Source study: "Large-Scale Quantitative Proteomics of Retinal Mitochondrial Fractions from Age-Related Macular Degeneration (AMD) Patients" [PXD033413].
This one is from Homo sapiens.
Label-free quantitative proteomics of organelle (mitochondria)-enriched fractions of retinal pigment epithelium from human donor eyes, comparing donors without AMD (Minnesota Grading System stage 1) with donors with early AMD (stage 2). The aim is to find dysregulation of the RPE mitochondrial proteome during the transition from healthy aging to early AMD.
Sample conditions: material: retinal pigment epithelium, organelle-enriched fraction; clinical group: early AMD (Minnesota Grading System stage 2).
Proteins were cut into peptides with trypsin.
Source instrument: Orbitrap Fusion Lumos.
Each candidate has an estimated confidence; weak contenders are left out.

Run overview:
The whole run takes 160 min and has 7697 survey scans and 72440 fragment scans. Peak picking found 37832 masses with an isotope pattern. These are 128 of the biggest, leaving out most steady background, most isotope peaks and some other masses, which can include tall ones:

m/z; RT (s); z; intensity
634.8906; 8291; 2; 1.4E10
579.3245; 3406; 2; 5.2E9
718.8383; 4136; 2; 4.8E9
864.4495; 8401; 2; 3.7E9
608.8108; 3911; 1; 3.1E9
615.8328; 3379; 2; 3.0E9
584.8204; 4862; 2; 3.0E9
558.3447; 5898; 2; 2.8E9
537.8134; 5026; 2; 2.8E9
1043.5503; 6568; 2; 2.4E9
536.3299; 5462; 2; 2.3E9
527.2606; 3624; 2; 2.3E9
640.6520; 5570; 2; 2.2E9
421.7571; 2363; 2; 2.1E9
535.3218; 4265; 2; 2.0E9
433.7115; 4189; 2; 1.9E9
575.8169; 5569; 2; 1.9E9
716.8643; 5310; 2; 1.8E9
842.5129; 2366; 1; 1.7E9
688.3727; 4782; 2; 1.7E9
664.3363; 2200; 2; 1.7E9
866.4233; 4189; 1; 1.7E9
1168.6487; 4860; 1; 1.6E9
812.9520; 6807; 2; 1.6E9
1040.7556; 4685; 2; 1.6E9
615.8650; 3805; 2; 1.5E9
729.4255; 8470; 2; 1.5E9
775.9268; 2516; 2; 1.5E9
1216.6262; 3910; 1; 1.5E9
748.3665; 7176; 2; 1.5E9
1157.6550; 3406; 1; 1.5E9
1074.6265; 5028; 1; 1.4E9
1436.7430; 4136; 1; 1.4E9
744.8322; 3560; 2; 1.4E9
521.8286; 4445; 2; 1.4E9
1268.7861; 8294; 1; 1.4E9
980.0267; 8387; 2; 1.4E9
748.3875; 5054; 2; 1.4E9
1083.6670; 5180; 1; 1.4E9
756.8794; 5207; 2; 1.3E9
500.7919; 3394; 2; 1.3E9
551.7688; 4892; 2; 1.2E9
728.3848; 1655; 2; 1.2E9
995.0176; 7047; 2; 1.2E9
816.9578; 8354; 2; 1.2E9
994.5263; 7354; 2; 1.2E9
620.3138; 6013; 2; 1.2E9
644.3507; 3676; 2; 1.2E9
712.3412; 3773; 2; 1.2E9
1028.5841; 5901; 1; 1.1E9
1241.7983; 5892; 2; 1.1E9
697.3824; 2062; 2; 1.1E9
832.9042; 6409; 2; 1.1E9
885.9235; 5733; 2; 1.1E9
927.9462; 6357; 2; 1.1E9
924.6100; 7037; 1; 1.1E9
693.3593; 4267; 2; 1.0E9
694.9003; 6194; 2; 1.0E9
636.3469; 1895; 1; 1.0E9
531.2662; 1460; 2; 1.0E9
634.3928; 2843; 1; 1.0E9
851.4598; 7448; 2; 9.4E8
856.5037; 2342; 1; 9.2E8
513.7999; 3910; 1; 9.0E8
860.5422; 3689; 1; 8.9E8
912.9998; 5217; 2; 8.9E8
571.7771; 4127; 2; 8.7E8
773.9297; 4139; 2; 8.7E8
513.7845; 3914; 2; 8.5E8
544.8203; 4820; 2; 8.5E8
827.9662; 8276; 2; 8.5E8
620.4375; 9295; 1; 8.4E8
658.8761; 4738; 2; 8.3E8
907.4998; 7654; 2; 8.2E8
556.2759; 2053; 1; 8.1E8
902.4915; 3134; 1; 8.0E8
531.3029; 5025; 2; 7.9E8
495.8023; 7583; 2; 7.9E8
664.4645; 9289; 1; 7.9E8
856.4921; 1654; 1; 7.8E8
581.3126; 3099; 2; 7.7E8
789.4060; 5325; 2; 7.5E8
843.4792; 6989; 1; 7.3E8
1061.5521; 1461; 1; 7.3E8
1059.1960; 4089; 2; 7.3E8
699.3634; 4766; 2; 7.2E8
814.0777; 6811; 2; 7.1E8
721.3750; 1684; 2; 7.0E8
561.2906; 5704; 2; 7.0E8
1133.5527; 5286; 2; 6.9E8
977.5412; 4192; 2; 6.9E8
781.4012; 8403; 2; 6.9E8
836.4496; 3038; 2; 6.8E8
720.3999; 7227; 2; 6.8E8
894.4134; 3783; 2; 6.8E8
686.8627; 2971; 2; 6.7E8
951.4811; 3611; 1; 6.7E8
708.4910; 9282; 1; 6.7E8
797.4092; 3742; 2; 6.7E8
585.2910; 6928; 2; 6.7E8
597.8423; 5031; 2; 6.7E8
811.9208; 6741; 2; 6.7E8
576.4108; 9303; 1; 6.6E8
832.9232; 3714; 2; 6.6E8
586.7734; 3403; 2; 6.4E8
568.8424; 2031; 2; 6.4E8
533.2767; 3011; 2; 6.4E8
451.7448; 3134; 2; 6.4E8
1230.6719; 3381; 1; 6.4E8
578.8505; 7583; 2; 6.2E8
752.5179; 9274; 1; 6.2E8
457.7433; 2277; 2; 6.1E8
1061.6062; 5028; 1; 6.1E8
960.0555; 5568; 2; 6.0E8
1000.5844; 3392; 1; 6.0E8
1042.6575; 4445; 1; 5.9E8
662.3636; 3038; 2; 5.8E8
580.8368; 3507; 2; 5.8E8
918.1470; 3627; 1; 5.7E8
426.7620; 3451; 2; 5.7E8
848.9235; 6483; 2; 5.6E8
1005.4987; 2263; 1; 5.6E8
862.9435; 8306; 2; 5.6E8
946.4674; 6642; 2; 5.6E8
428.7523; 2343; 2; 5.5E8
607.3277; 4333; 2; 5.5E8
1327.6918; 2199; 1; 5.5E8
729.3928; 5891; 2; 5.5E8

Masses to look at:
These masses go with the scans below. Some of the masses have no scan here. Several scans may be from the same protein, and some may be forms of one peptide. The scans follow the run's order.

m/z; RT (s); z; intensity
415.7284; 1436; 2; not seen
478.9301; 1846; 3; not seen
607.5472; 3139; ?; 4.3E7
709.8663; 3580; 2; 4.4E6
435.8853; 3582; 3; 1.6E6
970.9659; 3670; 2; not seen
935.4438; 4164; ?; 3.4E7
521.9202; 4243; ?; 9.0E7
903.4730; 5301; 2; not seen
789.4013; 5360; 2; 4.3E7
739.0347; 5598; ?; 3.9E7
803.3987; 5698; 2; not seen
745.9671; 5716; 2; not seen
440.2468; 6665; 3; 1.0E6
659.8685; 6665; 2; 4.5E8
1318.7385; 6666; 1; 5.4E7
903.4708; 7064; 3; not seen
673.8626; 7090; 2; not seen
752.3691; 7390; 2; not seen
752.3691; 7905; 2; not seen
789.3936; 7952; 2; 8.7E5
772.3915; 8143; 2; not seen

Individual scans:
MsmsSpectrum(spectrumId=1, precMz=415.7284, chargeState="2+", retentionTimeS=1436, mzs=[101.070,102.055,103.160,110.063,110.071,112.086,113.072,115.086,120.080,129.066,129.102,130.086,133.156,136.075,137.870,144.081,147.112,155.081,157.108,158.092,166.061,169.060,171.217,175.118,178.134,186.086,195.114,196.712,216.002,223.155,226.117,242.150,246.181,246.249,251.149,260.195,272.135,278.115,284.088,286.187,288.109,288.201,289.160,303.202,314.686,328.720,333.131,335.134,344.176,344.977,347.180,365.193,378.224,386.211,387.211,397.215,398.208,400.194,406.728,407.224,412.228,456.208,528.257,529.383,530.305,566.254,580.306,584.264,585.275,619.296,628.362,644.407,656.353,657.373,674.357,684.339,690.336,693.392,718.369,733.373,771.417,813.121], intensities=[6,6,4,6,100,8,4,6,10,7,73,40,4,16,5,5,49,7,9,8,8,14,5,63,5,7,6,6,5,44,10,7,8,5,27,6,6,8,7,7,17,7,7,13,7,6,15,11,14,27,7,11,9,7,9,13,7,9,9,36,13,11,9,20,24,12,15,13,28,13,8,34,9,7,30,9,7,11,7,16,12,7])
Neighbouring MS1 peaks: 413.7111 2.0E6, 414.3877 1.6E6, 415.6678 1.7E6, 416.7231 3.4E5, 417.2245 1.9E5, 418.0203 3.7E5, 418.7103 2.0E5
Suggested sequence: HINYGVK, probability 0.98
Source protein: Trifunctional enzyme subunit alpha, mitochondrial (HADHA, P40939)
Peak labels: y1 (147.112), y2 (246.181), y3 (303.202), y5 (580.306), y6 (693.392), b2 (251.149), b3 (365.193), b4 (528.257), b5 (585.275), b6 (684.339), y1-H2O (129.102), y1-NH3 (130.086), b3-H2O (347.180), a2 (223.155), a6 (656.353), precursor-H2O 2+ (406.728), internal-NYG (335.134), immonium H (110.071), immonium Y (136.075)

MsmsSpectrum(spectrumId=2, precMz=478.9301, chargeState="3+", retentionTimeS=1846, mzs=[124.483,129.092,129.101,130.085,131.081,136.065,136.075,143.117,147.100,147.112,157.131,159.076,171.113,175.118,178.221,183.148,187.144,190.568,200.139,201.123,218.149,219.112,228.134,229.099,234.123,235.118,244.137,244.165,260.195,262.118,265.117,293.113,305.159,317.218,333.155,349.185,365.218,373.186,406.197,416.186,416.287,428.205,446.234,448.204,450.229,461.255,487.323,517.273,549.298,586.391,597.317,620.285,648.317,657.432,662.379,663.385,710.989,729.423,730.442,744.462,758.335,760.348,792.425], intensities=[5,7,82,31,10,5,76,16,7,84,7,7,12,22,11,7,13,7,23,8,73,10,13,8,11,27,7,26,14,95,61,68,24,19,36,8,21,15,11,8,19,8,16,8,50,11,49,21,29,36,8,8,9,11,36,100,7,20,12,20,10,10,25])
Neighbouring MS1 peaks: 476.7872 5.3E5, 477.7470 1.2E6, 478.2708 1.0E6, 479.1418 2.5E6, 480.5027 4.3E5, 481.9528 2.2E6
Suggested sequence: TSKDTSASAVAVGLK, probability 0.99
Source protein: Trifunctional enzyme subunit alpha, mitochondrial (HADHA, P40939)
Peak labels: y1 (147.112), y2 (260.195), y3 (317.218), y4 (416.287), y5 (487.323), y5 2+ (244.165), y6 (586.391), y7 (657.432), y8 (744.462), b6 (620.285), y1-H2O (129.101), y1-NH3 (130.085), b8-H2O (760.348), internal-AVG (228.134)
Probably mixed in: YELVTSSR (2+, m/z 477.75): y1 (175.118), b2 (293.113), y3 (349.185), b3 (406.197), y4 (450.229), y5 (549.298), y6 (662.379)

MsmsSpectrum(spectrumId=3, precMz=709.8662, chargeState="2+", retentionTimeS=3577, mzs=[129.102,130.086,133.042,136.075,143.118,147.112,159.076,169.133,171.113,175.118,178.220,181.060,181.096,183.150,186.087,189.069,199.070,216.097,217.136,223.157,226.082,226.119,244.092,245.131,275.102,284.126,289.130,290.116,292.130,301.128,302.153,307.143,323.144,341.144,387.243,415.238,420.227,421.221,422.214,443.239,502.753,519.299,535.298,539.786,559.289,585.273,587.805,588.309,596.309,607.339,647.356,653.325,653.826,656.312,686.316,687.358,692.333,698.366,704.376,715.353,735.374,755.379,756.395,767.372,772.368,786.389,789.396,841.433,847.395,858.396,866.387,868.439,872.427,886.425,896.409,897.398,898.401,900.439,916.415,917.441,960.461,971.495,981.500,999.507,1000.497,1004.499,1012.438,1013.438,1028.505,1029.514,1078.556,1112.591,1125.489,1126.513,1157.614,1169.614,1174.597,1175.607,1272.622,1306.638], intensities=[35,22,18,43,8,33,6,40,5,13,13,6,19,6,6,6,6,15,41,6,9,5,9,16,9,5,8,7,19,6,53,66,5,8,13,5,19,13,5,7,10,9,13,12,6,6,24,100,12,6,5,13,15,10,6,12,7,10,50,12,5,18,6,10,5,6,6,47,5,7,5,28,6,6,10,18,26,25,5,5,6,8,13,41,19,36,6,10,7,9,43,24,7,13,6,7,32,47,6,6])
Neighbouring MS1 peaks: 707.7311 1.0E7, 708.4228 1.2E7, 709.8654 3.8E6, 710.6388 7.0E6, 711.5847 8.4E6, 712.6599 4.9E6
Suggested sequence: LMGLYHGQVLC(cam)K, probability 0.99
Source protein: Trifunctional enzyme subunit alpha, mitochondrial (HADHA, P40939)
Peak labels: y1 (147.112), y2 (307.143), y3 (420.227), y4 (519.299), y5 (647.356), y6 (704.376), y7 (841.433), y7 2+ (421.221), y8 (1004.499), y8 2+ (502.753), y9 2+ (559.289), y10 (1174.597), y10 2+ (587.805), y11 2+ (653.325), b2 (245.131), b3 (302.153), b4 (415.238), b6 (715.353), b8 (900.439), b9 (999.507), b10 (1112.591), b11 (1272.622), y1-H2O (129.102), y1-NH3 (130.086), y2-H2O (289.130), y2-NH3 (290.116), b9-H2O (981.500), a2 (217.136), a4 (387.243), internal-GL-CO (143.118), internal-GL (171.113), internal-GQ (186.087), internal-MG (189.069), internal-YH (301.128), internal-HGQ (323.144), internal-HGQV (422.214), immonium C(cam) (133.042), immonium Y (136.075), y11 2+ 13C (653.826), y10 13C (1175.607)

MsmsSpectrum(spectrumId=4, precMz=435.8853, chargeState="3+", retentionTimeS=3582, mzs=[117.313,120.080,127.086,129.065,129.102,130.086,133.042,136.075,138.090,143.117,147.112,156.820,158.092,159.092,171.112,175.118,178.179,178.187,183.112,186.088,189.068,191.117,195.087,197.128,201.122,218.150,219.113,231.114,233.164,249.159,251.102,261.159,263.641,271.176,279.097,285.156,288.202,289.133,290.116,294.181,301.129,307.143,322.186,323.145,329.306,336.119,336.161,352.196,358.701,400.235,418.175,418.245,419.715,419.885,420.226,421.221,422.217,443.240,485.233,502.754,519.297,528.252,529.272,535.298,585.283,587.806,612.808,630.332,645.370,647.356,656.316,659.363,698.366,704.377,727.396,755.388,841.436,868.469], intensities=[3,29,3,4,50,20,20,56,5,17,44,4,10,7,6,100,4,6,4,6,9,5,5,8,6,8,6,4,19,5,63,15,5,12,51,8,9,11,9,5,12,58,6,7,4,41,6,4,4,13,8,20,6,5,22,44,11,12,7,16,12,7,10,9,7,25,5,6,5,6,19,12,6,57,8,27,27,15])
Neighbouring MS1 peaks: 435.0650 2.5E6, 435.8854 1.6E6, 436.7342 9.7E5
Against scan 3, the neutral mass is about 113.08 Da lighter. Shared peaks include scan 3's y3, y4, y5, y6, y7, y7 2+, y8 2+ and y10 2+. Shifted by that mass: scan 3's b3 to 189.068 (b2 here).
Suggested sequence: MGLYHGQVLC(cam)K, probability 0.99
Source protein: Trifunctional enzyme subunit alpha, mitochondrial (HADHA, P40939)
Peak labels: y1 (147.112), y2 (307.143), y3 (420.226), y4 (519.297), y5 (647.356), y6 (704.377), y7 (841.436), y7 2+ (421.221), y8 2+ (502.754), y10 2+ (587.806), b2 (189.068), y1-H2O (129.102), y1-NH3 (130.086), y2-H2O (289.133), y2-NH3 (290.116), y5-NH3 (630.332), internal-GQV (285.156), internal-HGQ (323.145), internal-HGQV (422.217), immonium C(cam) (133.042), immonium Y (136.075)

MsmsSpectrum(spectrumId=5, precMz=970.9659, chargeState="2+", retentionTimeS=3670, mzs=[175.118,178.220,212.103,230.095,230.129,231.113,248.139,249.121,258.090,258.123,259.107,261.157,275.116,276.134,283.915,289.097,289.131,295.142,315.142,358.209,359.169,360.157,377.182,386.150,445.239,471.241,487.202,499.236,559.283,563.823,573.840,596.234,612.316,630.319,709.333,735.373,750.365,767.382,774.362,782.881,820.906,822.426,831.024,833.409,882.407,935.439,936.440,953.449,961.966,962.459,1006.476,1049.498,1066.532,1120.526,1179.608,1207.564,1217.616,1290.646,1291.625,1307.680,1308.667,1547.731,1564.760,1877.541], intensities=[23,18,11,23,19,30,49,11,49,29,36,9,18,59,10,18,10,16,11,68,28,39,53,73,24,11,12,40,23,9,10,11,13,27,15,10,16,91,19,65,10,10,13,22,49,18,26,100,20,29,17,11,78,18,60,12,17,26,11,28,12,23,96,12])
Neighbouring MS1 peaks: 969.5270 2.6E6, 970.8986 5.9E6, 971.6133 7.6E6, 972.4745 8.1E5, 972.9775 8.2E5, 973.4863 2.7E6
Suggested sequence: QFTPC(cam)QLLADHANSPNK, probability 0.99
Source protein: Trifunctional enzyme subunit alpha, mitochondrial (HADHA, P40939)
Peak labels: y2 (261.157), y3 (358.209), y4 (445.239), y5 (559.283), y6 (630.319), y7 (767.382), y8 (882.407), y9 (953.449), y10 (1066.532), y11 (1179.608), y12 (1307.680), y14 (1564.760), y14 2+ (782.881), y15 2+ (833.409), b2 (276.134), b3 (377.182), y6-H2O (612.316), y7-NH3 (750.365), y9-H2O (935.439), y10-NH3 (1049.498), y12-NH3 (1290.646), y14-NH3 (1547.731), y14-NH3 2+ (774.362), b2-H2O (258.123), b2-NH3 (259.107), b3-H2O (359.169), b3-NH3 (360.157), a2 (248.139), precursor-H2O 2+ (961.966), precursor-NH3 2+ (962.459), internal-PN (212.103), internal-PC(cam)-CO (230.095), internal-PC(cam) (258.090), internal-C(cam)Q (289.097), internal-PC(cam)Q (386.150), internal-PC(cam)QL (499.236)

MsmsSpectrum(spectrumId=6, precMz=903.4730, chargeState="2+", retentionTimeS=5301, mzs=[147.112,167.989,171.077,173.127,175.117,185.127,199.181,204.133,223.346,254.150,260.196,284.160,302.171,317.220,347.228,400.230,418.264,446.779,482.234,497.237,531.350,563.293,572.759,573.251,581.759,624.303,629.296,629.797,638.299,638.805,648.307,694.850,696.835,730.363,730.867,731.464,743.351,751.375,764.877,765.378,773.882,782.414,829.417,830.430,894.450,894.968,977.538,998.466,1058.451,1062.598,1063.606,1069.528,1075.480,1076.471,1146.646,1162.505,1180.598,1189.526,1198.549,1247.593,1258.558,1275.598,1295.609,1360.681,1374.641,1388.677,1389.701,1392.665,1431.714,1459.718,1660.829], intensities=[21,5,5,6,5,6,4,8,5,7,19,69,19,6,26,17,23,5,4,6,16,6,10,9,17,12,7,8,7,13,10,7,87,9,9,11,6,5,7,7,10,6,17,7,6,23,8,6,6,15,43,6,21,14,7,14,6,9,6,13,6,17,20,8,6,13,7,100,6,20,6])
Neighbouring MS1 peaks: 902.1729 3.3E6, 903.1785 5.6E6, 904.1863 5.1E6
Suggested sequence: RKDLNSDMDSILASLK, probability 0.99
Source protein: Trifunctional enzyme subunit alpha, mitochondrial (HADHA, P40939)
Peak labels: y1 (147.112), y2 (260.196), y3 (347.228), y4 (418.264), y5 (531.350), y7 (731.464), y9 (977.538), b3 (400.230), b7 (829.417), b9 (1075.480), b10 (1162.505), b10 2+ (581.759), b11 (1275.598), b11 2+ (638.299), b12 (1388.677), b12 2+ (694.850), b13 (1459.718), b13 2+ (730.363), b14 2+ (773.882), b15 2+ (830.430), y12-NH3 2+ (638.805), y13-NH3 (1389.701), b9-NH3 (1058.451), b10-H2O 2+ (572.759), b10-NH3 2+ (573.251), b11-NH3 (1258.558), b11-H2O 2+ (629.296), b11-NH3 2+ (629.797), b14-H2O 2+ (764.877), a12 (1360.681), a13 (1431.714), precursor-NH3 2+ (894.968), internal-LA (185.127), b13 2+ 13C (730.867), b14-H2O 2+ 13C (765.378)

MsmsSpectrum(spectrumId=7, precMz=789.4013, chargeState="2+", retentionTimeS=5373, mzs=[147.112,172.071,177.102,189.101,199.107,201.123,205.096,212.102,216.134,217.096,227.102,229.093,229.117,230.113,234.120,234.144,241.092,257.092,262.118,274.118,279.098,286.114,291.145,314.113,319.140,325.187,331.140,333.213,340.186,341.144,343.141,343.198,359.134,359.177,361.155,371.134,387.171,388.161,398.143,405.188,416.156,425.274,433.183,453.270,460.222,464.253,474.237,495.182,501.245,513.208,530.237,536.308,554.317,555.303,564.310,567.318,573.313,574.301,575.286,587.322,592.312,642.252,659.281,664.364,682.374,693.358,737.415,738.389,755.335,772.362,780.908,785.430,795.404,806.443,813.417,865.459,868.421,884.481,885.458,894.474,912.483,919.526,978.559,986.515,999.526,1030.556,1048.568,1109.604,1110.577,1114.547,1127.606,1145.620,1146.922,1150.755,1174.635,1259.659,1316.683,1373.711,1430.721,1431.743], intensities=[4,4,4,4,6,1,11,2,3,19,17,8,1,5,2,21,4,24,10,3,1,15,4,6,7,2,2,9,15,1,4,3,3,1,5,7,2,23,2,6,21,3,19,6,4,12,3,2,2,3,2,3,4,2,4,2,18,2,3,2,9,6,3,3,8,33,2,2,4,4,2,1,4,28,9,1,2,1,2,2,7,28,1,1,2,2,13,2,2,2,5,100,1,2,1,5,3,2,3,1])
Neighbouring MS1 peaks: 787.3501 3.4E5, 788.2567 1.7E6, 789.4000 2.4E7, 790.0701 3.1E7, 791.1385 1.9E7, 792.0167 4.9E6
Suggested sequence: FGGGNPELLTQMVSK, probability 0.99
Source protein: Trifunctional enzyme subunit alpha, mitochondrial (HADHA, P40939)
Peak labels: y1 (147.112), y2 (234.144), y3 (333.213), y4 (464.253), y5 (592.312), y6 (693.358), y7 (806.443), y8 (919.526), y9 (1048.568), y10 (1145.620), y10 2+ (573.313), y11 (1259.659), y12 (1316.683), y13 (1373.711), y14 (1430.721), b2 (205.096), b3 (262.118), b4 (319.140), b5 (433.183), b6 (530.237), b7 (659.281), b8 (772.362), b11 (1114.547), y2-H2O (216.134), y5-H2O (574.301), y5-NH3 (575.286), y9-H2O (1030.556), y10-H2O (1127.606), y10-H2O 2+ (564.310), b5-NH3 (416.156), b6-NH3 (513.208), b7-NH3 (642.252), b8-NH3 (755.335), b9-NH3 (868.421), a2 (177.102), a3 (234.120), a4 (291.145), a5 (405.188), internal-GN (172.071), internal-PE-CO (199.107), internal-NP (212.102), internal-PE (227.102), internal-GGN (229.093), internal-TQ (230.113), internal-GGGN (286.114), internal-LTQ-H2O (325.187), internal-PEL (340.186), internal-NPE (341.144), internal-TQM-H2O (343.141), internal-LTQ (343.198), internal-TQM (361.155), internal-PELL (453.270), internal-TQMV (460.222), internal-LTQM (474.237), internal-PELLT (554.317), internal-PELLTQ (682.374)

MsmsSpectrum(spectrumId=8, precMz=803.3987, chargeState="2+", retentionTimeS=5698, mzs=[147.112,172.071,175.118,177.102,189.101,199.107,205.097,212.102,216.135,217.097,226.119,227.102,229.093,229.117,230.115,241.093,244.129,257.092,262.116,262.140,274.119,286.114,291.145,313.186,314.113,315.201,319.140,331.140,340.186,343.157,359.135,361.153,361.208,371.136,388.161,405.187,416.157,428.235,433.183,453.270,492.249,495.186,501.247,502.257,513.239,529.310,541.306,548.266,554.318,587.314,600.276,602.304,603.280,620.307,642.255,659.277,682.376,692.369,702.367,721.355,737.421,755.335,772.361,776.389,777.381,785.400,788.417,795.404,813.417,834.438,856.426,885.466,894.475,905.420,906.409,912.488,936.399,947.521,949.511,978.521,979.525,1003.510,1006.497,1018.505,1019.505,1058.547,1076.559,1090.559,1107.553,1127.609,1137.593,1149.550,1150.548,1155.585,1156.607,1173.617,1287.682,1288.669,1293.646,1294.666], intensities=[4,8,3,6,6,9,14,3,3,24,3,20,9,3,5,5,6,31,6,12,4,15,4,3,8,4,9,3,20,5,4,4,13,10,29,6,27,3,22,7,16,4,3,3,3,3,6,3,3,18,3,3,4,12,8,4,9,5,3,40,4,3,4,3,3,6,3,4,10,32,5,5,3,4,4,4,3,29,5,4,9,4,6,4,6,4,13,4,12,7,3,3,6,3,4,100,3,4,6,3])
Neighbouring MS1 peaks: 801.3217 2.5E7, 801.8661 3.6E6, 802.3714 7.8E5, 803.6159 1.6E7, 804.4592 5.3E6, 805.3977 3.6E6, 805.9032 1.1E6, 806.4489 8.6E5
Compared with scan 7, this peptide measures about 27.99 Da heavier. Shared peaks include that scan's b2, b3, b4, b5, b7, b8 and y1. Shifted by that mass: scan 7's y2 to 262.140, y3 to 361.208, y4 to 492.249, y5 to 620.307, y6 to 721.355.
Suggested sequence: FGGGNPELLTQMVS(fo)K, probability 0.90
Source protein: Trifunctional enzyme subunit alpha, mitochondrial (HADHA, P40939)
Peak labels: y1 (147.112), y2 (262.140), y3 (361.208), y4 (492.249), y5 (620.307), y6 (721.355), y7 (834.438), y8 (947.521), y9 (1076.559), y10 (1173.617), y10 2+ (587.314), b2 (205.097), b3 (262.116), b4 (319.140), b5 (433.183), b7 (659.277), b8 (772.361), y2-H2O (244.129), y5-NH3 (603.280), y9-H2O (1058.547), b5-NH3 (416.157), b7-NH3 (642.255), b8-NH3 (755.335), a2 (177.102), a4 (291.145), a5 (405.187), internal-GN (172.071), internal-PE-CO (199.107), internal-NP (212.102), internal-PE (227.102), internal-GGN (229.093), internal-TQ (230.115), internal-GGGN (286.114), internal-PEL (340.186), internal-TQM (361.153), internal-PELL (453.270), internal-PELLT (554.318), internal-PELLTQ (682.376)

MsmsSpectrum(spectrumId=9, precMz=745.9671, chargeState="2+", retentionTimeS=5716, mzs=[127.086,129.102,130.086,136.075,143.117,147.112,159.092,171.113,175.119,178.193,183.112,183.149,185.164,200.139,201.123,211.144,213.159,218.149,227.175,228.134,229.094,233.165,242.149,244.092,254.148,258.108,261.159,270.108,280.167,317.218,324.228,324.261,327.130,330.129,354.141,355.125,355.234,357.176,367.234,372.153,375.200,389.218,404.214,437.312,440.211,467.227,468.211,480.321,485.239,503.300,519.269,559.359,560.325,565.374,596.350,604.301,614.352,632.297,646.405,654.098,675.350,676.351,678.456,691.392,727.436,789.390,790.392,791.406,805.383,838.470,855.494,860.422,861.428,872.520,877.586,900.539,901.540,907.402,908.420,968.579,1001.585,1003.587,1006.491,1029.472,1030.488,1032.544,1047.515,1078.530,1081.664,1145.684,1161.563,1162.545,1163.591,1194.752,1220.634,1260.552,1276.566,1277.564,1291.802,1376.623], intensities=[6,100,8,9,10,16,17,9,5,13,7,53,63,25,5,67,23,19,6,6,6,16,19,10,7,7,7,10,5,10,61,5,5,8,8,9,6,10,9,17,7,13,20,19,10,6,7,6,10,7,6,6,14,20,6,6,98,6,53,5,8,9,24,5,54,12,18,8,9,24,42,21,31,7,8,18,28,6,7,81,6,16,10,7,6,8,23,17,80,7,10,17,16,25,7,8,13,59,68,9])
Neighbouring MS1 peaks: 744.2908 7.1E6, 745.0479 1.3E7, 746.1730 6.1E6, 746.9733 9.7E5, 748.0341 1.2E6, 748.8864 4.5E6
Suggested sequence: AKPLLLQLPIGEAK, probability 0.99
Source protein: Ribosome-releasing factor 2, mitochondrial (GFM2, Q969S9)
Peak labels: y1 (147.112), y2 (218.149), y4 (404.214), y6 (614.352), y7 (727.436), y8 (855.494), y9 (968.579), y10 (1081.664), y11 (1194.752), y12 (1291.802), y12 2+ (646.405), b2 (200.139), b8 (877.586), y1-H2O (129.102), y1-NH3 (130.086), y2-NH3 (201.123), y6-H2O (596.350), y8-NH3 (838.470), b2-NH3 (183.112), b3-NH3 (280.167), internal-GEA (258.108), internal-PLL (324.228), internal-LLQ (355.234), internal-PLLL (437.312), internal-PLLLQ (565.374), internal-PLLLQL (678.456)
Probably mixed in: IVDDWANDGWGLK (2+, m/z 744.86): b2 (213.159), y3 (317.218), y4 (503.300), y6 (675.350), y7 (789.390), y8 (860.422), y11 (1276.566)

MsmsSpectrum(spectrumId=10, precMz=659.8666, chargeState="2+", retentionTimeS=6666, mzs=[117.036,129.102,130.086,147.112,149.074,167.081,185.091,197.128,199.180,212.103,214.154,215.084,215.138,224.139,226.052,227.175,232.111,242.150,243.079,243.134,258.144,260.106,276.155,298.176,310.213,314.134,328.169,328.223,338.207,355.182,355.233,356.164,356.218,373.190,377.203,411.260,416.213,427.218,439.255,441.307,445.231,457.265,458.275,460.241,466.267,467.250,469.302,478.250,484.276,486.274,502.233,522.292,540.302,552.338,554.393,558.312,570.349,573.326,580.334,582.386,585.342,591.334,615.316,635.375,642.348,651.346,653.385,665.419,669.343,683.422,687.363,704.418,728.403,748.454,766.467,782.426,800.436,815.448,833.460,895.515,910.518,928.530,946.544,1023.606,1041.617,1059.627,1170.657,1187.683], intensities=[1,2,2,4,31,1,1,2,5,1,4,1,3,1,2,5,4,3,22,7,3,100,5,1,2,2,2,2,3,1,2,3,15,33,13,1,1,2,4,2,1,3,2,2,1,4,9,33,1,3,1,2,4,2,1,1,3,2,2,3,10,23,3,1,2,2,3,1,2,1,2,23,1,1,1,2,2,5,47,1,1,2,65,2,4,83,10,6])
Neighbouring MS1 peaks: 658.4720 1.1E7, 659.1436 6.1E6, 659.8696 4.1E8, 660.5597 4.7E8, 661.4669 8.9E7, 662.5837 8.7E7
Suggested sequence: MQLLEIITTEK, probability 0.99
Source protein: Trifunctional enzyme subunit alpha, mitochondrial (HADHA, P40939)
Peak labels: y1 (147.112), y2 (276.155), y3 (377.203), y4 (478.250), y5 (591.334), y6 (704.418), y7 (833.460), y8 (946.544), y9 (1059.627), y10 (1187.683), b2 (260.106), b3 (373.190), b4 (486.274), b5 (615.316), b6 (728.403), y1-H2O (129.102), y1-NH3 (130.086), y2-H2O (258.144), y4-H2O (460.241), y5-H2O (573.326), y7-H2O (815.448), y8-H2O (928.530), y9-H2O (1041.617), y10-NH3 (1170.657), y10-H2O 2+ (585.342), b2-NH3 (243.079), b3-H2O (355.182), b3-NH3 (356.164), a2 (232.111), a4 (458.275), internal-IT-H2O (197.128), internal-LL-CO (199.180), internal-QL-CO (214.154), internal-IT (215.138), internal-LL (227.175), internal-QL (242.150), internal-LE (243.134), internal-IIT-H2O (310.213), internal-IIT (328.223), internal-LLE-H2O (338.207), internal-QLL (355.233), internal-LLE (356.218), internal-ITTE (445.231), internal-EIIT (457.265), internal-LLEI (469.302), internal-QLLE (484.276)

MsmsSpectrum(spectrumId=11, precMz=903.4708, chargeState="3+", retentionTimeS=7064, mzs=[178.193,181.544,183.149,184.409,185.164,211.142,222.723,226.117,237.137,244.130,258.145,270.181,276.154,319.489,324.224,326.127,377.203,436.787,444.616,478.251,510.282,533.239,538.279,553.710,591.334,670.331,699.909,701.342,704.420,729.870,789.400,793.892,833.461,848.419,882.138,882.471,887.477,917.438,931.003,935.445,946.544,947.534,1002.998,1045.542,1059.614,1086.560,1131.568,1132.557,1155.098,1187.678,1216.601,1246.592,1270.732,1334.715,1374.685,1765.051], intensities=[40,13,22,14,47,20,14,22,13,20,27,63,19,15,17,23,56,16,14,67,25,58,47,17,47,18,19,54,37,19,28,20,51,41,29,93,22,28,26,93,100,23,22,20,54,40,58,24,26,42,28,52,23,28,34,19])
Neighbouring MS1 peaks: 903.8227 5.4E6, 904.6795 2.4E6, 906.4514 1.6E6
Against scan 10, the neutral mass is about 1389.67 Da heavier. Recurring here: scan 10's y2, y3, y4, y5, y6, y7, y8 and y10.
Suggested sequence: VIGMHYFSPVDKM(ox)QLLEIITTEK, probability 0.99
Source protein: Trifunctional enzyme subunit alpha, mitochondrial (HADHA, P40939)
Peak labels: y2 (276.154), y3 (377.203), y4 (478.251), y5 (591.334), y6 (704.420), y7 (833.461), y8 (946.544), y10 (1187.678), y11 (1334.715), y15 2+ (887.477), y16 2+ (931.003), b3 (270.181), b5 (538.279), b6 (701.342), b7 (848.419), b8 (935.445), b10 (1131.568), b11 (1246.592), b12 (1374.685), b17 2+ (1002.998), y2-H2O (258.145), b8-H2O (917.438), a2 (185.164), a5 (510.282), precursor-CH4SO 3+ (882.138), internal-DK (244.130), internal-GMH (326.127)

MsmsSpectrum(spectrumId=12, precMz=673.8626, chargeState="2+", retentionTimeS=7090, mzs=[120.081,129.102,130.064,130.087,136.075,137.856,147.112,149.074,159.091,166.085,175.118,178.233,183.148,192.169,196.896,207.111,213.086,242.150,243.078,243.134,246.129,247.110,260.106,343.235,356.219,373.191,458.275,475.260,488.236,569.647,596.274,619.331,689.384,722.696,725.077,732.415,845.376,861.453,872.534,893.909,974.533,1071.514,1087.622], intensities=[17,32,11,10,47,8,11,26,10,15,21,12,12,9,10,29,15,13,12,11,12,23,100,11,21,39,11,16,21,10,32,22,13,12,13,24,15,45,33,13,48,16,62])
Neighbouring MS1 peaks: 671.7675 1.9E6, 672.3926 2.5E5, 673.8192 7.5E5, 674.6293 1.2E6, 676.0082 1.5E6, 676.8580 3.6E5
Suggested sequence: MQLLEIIT(fo)TEK, probability 0.45 / MQLLEIITT(fo)EK, probability 0.45
The doubt is over which residue is modified.
Source protein: Trifunctional enzyme subunit alpha, mitochondrial (HADHA, P40939)
Peak labels, taking the likeliest candidate: y1 (147.112), y5 (619.331), y6 (732.415), y7 (861.453), y8 (974.533), y9 (1087.622), b2 (260.106), b3 (373.191), y1-H2O (129.102), y1-NH3 (130.087), y4-H2O (488.236), b2-NH3 (243.078), internal-QL (242.150), internal-LE (243.134), internal-LLE (356.219)

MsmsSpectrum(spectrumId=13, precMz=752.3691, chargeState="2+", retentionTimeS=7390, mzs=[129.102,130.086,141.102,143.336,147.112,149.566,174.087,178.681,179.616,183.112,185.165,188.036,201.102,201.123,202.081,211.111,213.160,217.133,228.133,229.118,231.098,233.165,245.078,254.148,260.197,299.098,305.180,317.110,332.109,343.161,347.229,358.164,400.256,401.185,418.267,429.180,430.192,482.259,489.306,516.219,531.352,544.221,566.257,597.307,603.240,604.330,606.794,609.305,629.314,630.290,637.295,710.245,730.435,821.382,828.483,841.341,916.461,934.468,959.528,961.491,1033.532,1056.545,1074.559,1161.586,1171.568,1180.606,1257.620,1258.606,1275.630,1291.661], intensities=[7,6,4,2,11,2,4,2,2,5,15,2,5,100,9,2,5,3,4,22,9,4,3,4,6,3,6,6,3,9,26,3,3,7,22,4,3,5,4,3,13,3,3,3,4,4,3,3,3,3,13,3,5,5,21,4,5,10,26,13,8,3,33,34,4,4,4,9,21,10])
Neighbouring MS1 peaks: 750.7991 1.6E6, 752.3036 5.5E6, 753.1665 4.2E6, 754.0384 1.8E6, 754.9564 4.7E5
Against scan 6, the neutral mass is about 302.21 Da lighter. Recurring here: that scan's y1, y2, y3, y4 and y5.
Suggested sequence: DLNSDMD(-h2o)SILASLK, probability 0.70 / DLNSDMDS(-h2o)ILASLK, probability 0.20
The doubt is over which residue is modified.
Source protein: Trifunctional enzyme subunit alpha, mitochondrial (HADHA, P40939)
Peak labels, taking the likeliest candidate: y1 (147.112), y2 (260.197), y3 (347.229), y4 (418.267), y5 (531.352), y8 (828.483), y9 (959.528), y10 (1074.559), y11 (1161.586), y12 (1275.630), b2 (229.118), b3 (343.161), b4 (430.192), y1-H2O (129.102), y1-NH3 (130.086), y4-H2O (400.256), y10-H2O (1056.545), y12-H2O (1257.620), y12-NH3 (1258.606), y12-H2O 2+ (629.314), b2-H2O (211.111), a2 (201.123), internal-NS-CO (174.087), internal-NS (202.081), internal-LN (228.133), internal-NSD-H2O (299.098), internal-NSD (317.110), internal-MD(-h2o)SI (429.180)

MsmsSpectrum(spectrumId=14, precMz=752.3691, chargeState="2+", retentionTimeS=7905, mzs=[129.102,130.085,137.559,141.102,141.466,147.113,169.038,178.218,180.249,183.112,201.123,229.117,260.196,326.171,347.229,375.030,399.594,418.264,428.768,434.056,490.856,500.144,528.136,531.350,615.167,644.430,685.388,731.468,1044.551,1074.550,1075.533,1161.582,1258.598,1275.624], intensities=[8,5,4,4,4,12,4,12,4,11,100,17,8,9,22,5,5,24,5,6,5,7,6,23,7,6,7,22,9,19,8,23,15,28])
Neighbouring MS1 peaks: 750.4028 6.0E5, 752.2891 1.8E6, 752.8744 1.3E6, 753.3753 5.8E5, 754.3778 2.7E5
Suggested sequence: DLNSD(-h2o)MDSILASLK, probability 0.45 / DLNSDMD(-h2o)SILASLK, probability 0.45 / another sequence or form, probability 0.10
The doubt is over which residue is modified.
Source protein: Trifunctional enzyme subunit alpha, mitochondrial (HADHA, P40939)
Peak labels, taking the likeliest candidate: y1 (147.113), y2 (260.196), y3 (347.229), y4 (418.264), y5 (531.350), y6 (644.430), y7 (731.468), y10 (1074.550), y11 (1161.582), y12 (1275.624), b2 (229.117), y1-H2O (129.102), y1-NH3 (130.085), y12-NH3 (1258.598), a2 (201.123)

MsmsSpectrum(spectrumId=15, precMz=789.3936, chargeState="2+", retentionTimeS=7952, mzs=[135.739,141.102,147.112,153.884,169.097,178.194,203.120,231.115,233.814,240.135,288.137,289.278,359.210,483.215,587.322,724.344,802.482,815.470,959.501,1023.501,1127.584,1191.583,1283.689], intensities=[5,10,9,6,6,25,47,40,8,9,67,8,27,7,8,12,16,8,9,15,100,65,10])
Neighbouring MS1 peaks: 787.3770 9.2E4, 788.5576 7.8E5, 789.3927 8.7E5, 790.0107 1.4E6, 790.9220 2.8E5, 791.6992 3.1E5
Suggested sequence: MVGVPAALDM(ox)MLTGR, probability 0.50 / MVGVPAALDMM(ox)LTGR, probability 0.40
The doubt is over which residue is modified.
Source protein: Trifunctional enzyme subunit alpha, mitochondrial (HADHA, P40939)
Peak labels, taking the likeliest candidate: y6 (724.344), y9 (1023.501), y11 (1191.583), b2 (231.115), b3 (288.137), y11-CH4SO (1127.584), a2 (203.120), internal-PA-CO (141.102), internal-PA (169.097), internal-PAA (240.135)

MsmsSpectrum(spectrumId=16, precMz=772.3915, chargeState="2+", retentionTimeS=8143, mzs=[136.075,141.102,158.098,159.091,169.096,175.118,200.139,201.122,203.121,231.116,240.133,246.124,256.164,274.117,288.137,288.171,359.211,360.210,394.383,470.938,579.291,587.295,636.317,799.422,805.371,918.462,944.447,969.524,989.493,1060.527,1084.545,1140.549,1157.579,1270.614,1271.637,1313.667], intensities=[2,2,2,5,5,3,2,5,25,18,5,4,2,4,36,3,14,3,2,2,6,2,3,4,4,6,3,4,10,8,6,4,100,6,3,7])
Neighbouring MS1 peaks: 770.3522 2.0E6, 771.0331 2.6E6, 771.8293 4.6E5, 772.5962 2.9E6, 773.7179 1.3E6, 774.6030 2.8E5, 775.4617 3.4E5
Suggested sequence: MVGVPAALD(-h2o)MMLTGR, probability 0.60 / MVGVPAALDMMLT(-h2o)GR, probability 0.20 / another sequence or form, probability 0.20
The doubt is over which residue is modified.
Source protein: Trifunctional enzyme subunit alpha, mitochondrial (HADHA, P40939), if the peptide is right
Peak labels, taking the likeliest candidate: y1 (175.118), y7 (805.371), y8 (918.462), y9 (989.493), y10 (1060.527), y11 (1157.579), y11 2+ (579.291), y13 (1313.667), b2 (231.116), b3 (288.137), y11-NH3 (1140.549), a2 (203.121), internal-PA-CO (141.102), internal-PA (169.096), internal-PAA (240.133), internal-VGV (256.164)

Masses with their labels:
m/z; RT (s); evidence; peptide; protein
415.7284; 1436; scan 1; HINYGVK; HADHA
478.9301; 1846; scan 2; TSKDTSASAVAVGLK; HADHA
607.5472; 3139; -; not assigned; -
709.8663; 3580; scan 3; LMGLYHGQVLC(cam)K; HADHA
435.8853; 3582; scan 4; MGLYHGQVLC(cam)K; HADHA
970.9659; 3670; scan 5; QFTPC(cam)QLLADHANSPNK; HADHA
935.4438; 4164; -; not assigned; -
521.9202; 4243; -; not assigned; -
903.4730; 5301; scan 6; RKDLNSDMDSILASLK; HADHA
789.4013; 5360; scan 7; FGGGNPELLTQMVSK; HADHA
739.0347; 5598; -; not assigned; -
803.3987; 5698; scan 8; FGGGNPELLTQMVS(fo)K; HADHA
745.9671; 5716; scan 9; AKPLLLQLPIGEAK; GFM2
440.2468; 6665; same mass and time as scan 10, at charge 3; MQLLEIITTEK; HADHA
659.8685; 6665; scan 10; MQLLEIITTEK; HADHA
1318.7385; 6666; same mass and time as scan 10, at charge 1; MQLLEIITTEK; HADHA
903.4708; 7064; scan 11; VIGMHYFSPVDKM(ox)QLLEIITTEK; HADHA
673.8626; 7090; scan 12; MQLLEIIT(fo)TEK (site uncertain); HADHA
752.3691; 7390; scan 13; DLNSDMD(-h2o)SILASLK (site uncertain); HADHA
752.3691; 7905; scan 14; DLNSD(-h2o)MDSILASLK (site uncertain); HADHA
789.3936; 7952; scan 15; MVGVPAALDM(ox)MLTGR (site uncertain); HADHA
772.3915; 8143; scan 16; MVGVPAALD(-h2o)MMLTGR (uncertain); HADHA, if the peptide is right

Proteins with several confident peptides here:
- Scans 1, 2, 3, 4, 5, 6, 7, 8, 10, 11, 12, 13, 14 and 15: 11 peptides of Trifunctional enzyme subunit alpha, mitochondrial (HADHA, P40939). These scans cover residues 40-46, 191-205, 339-350, 494-531, 611-625, 645-660 and 743-759 of its 763 residues. Scan 16 may belong here too.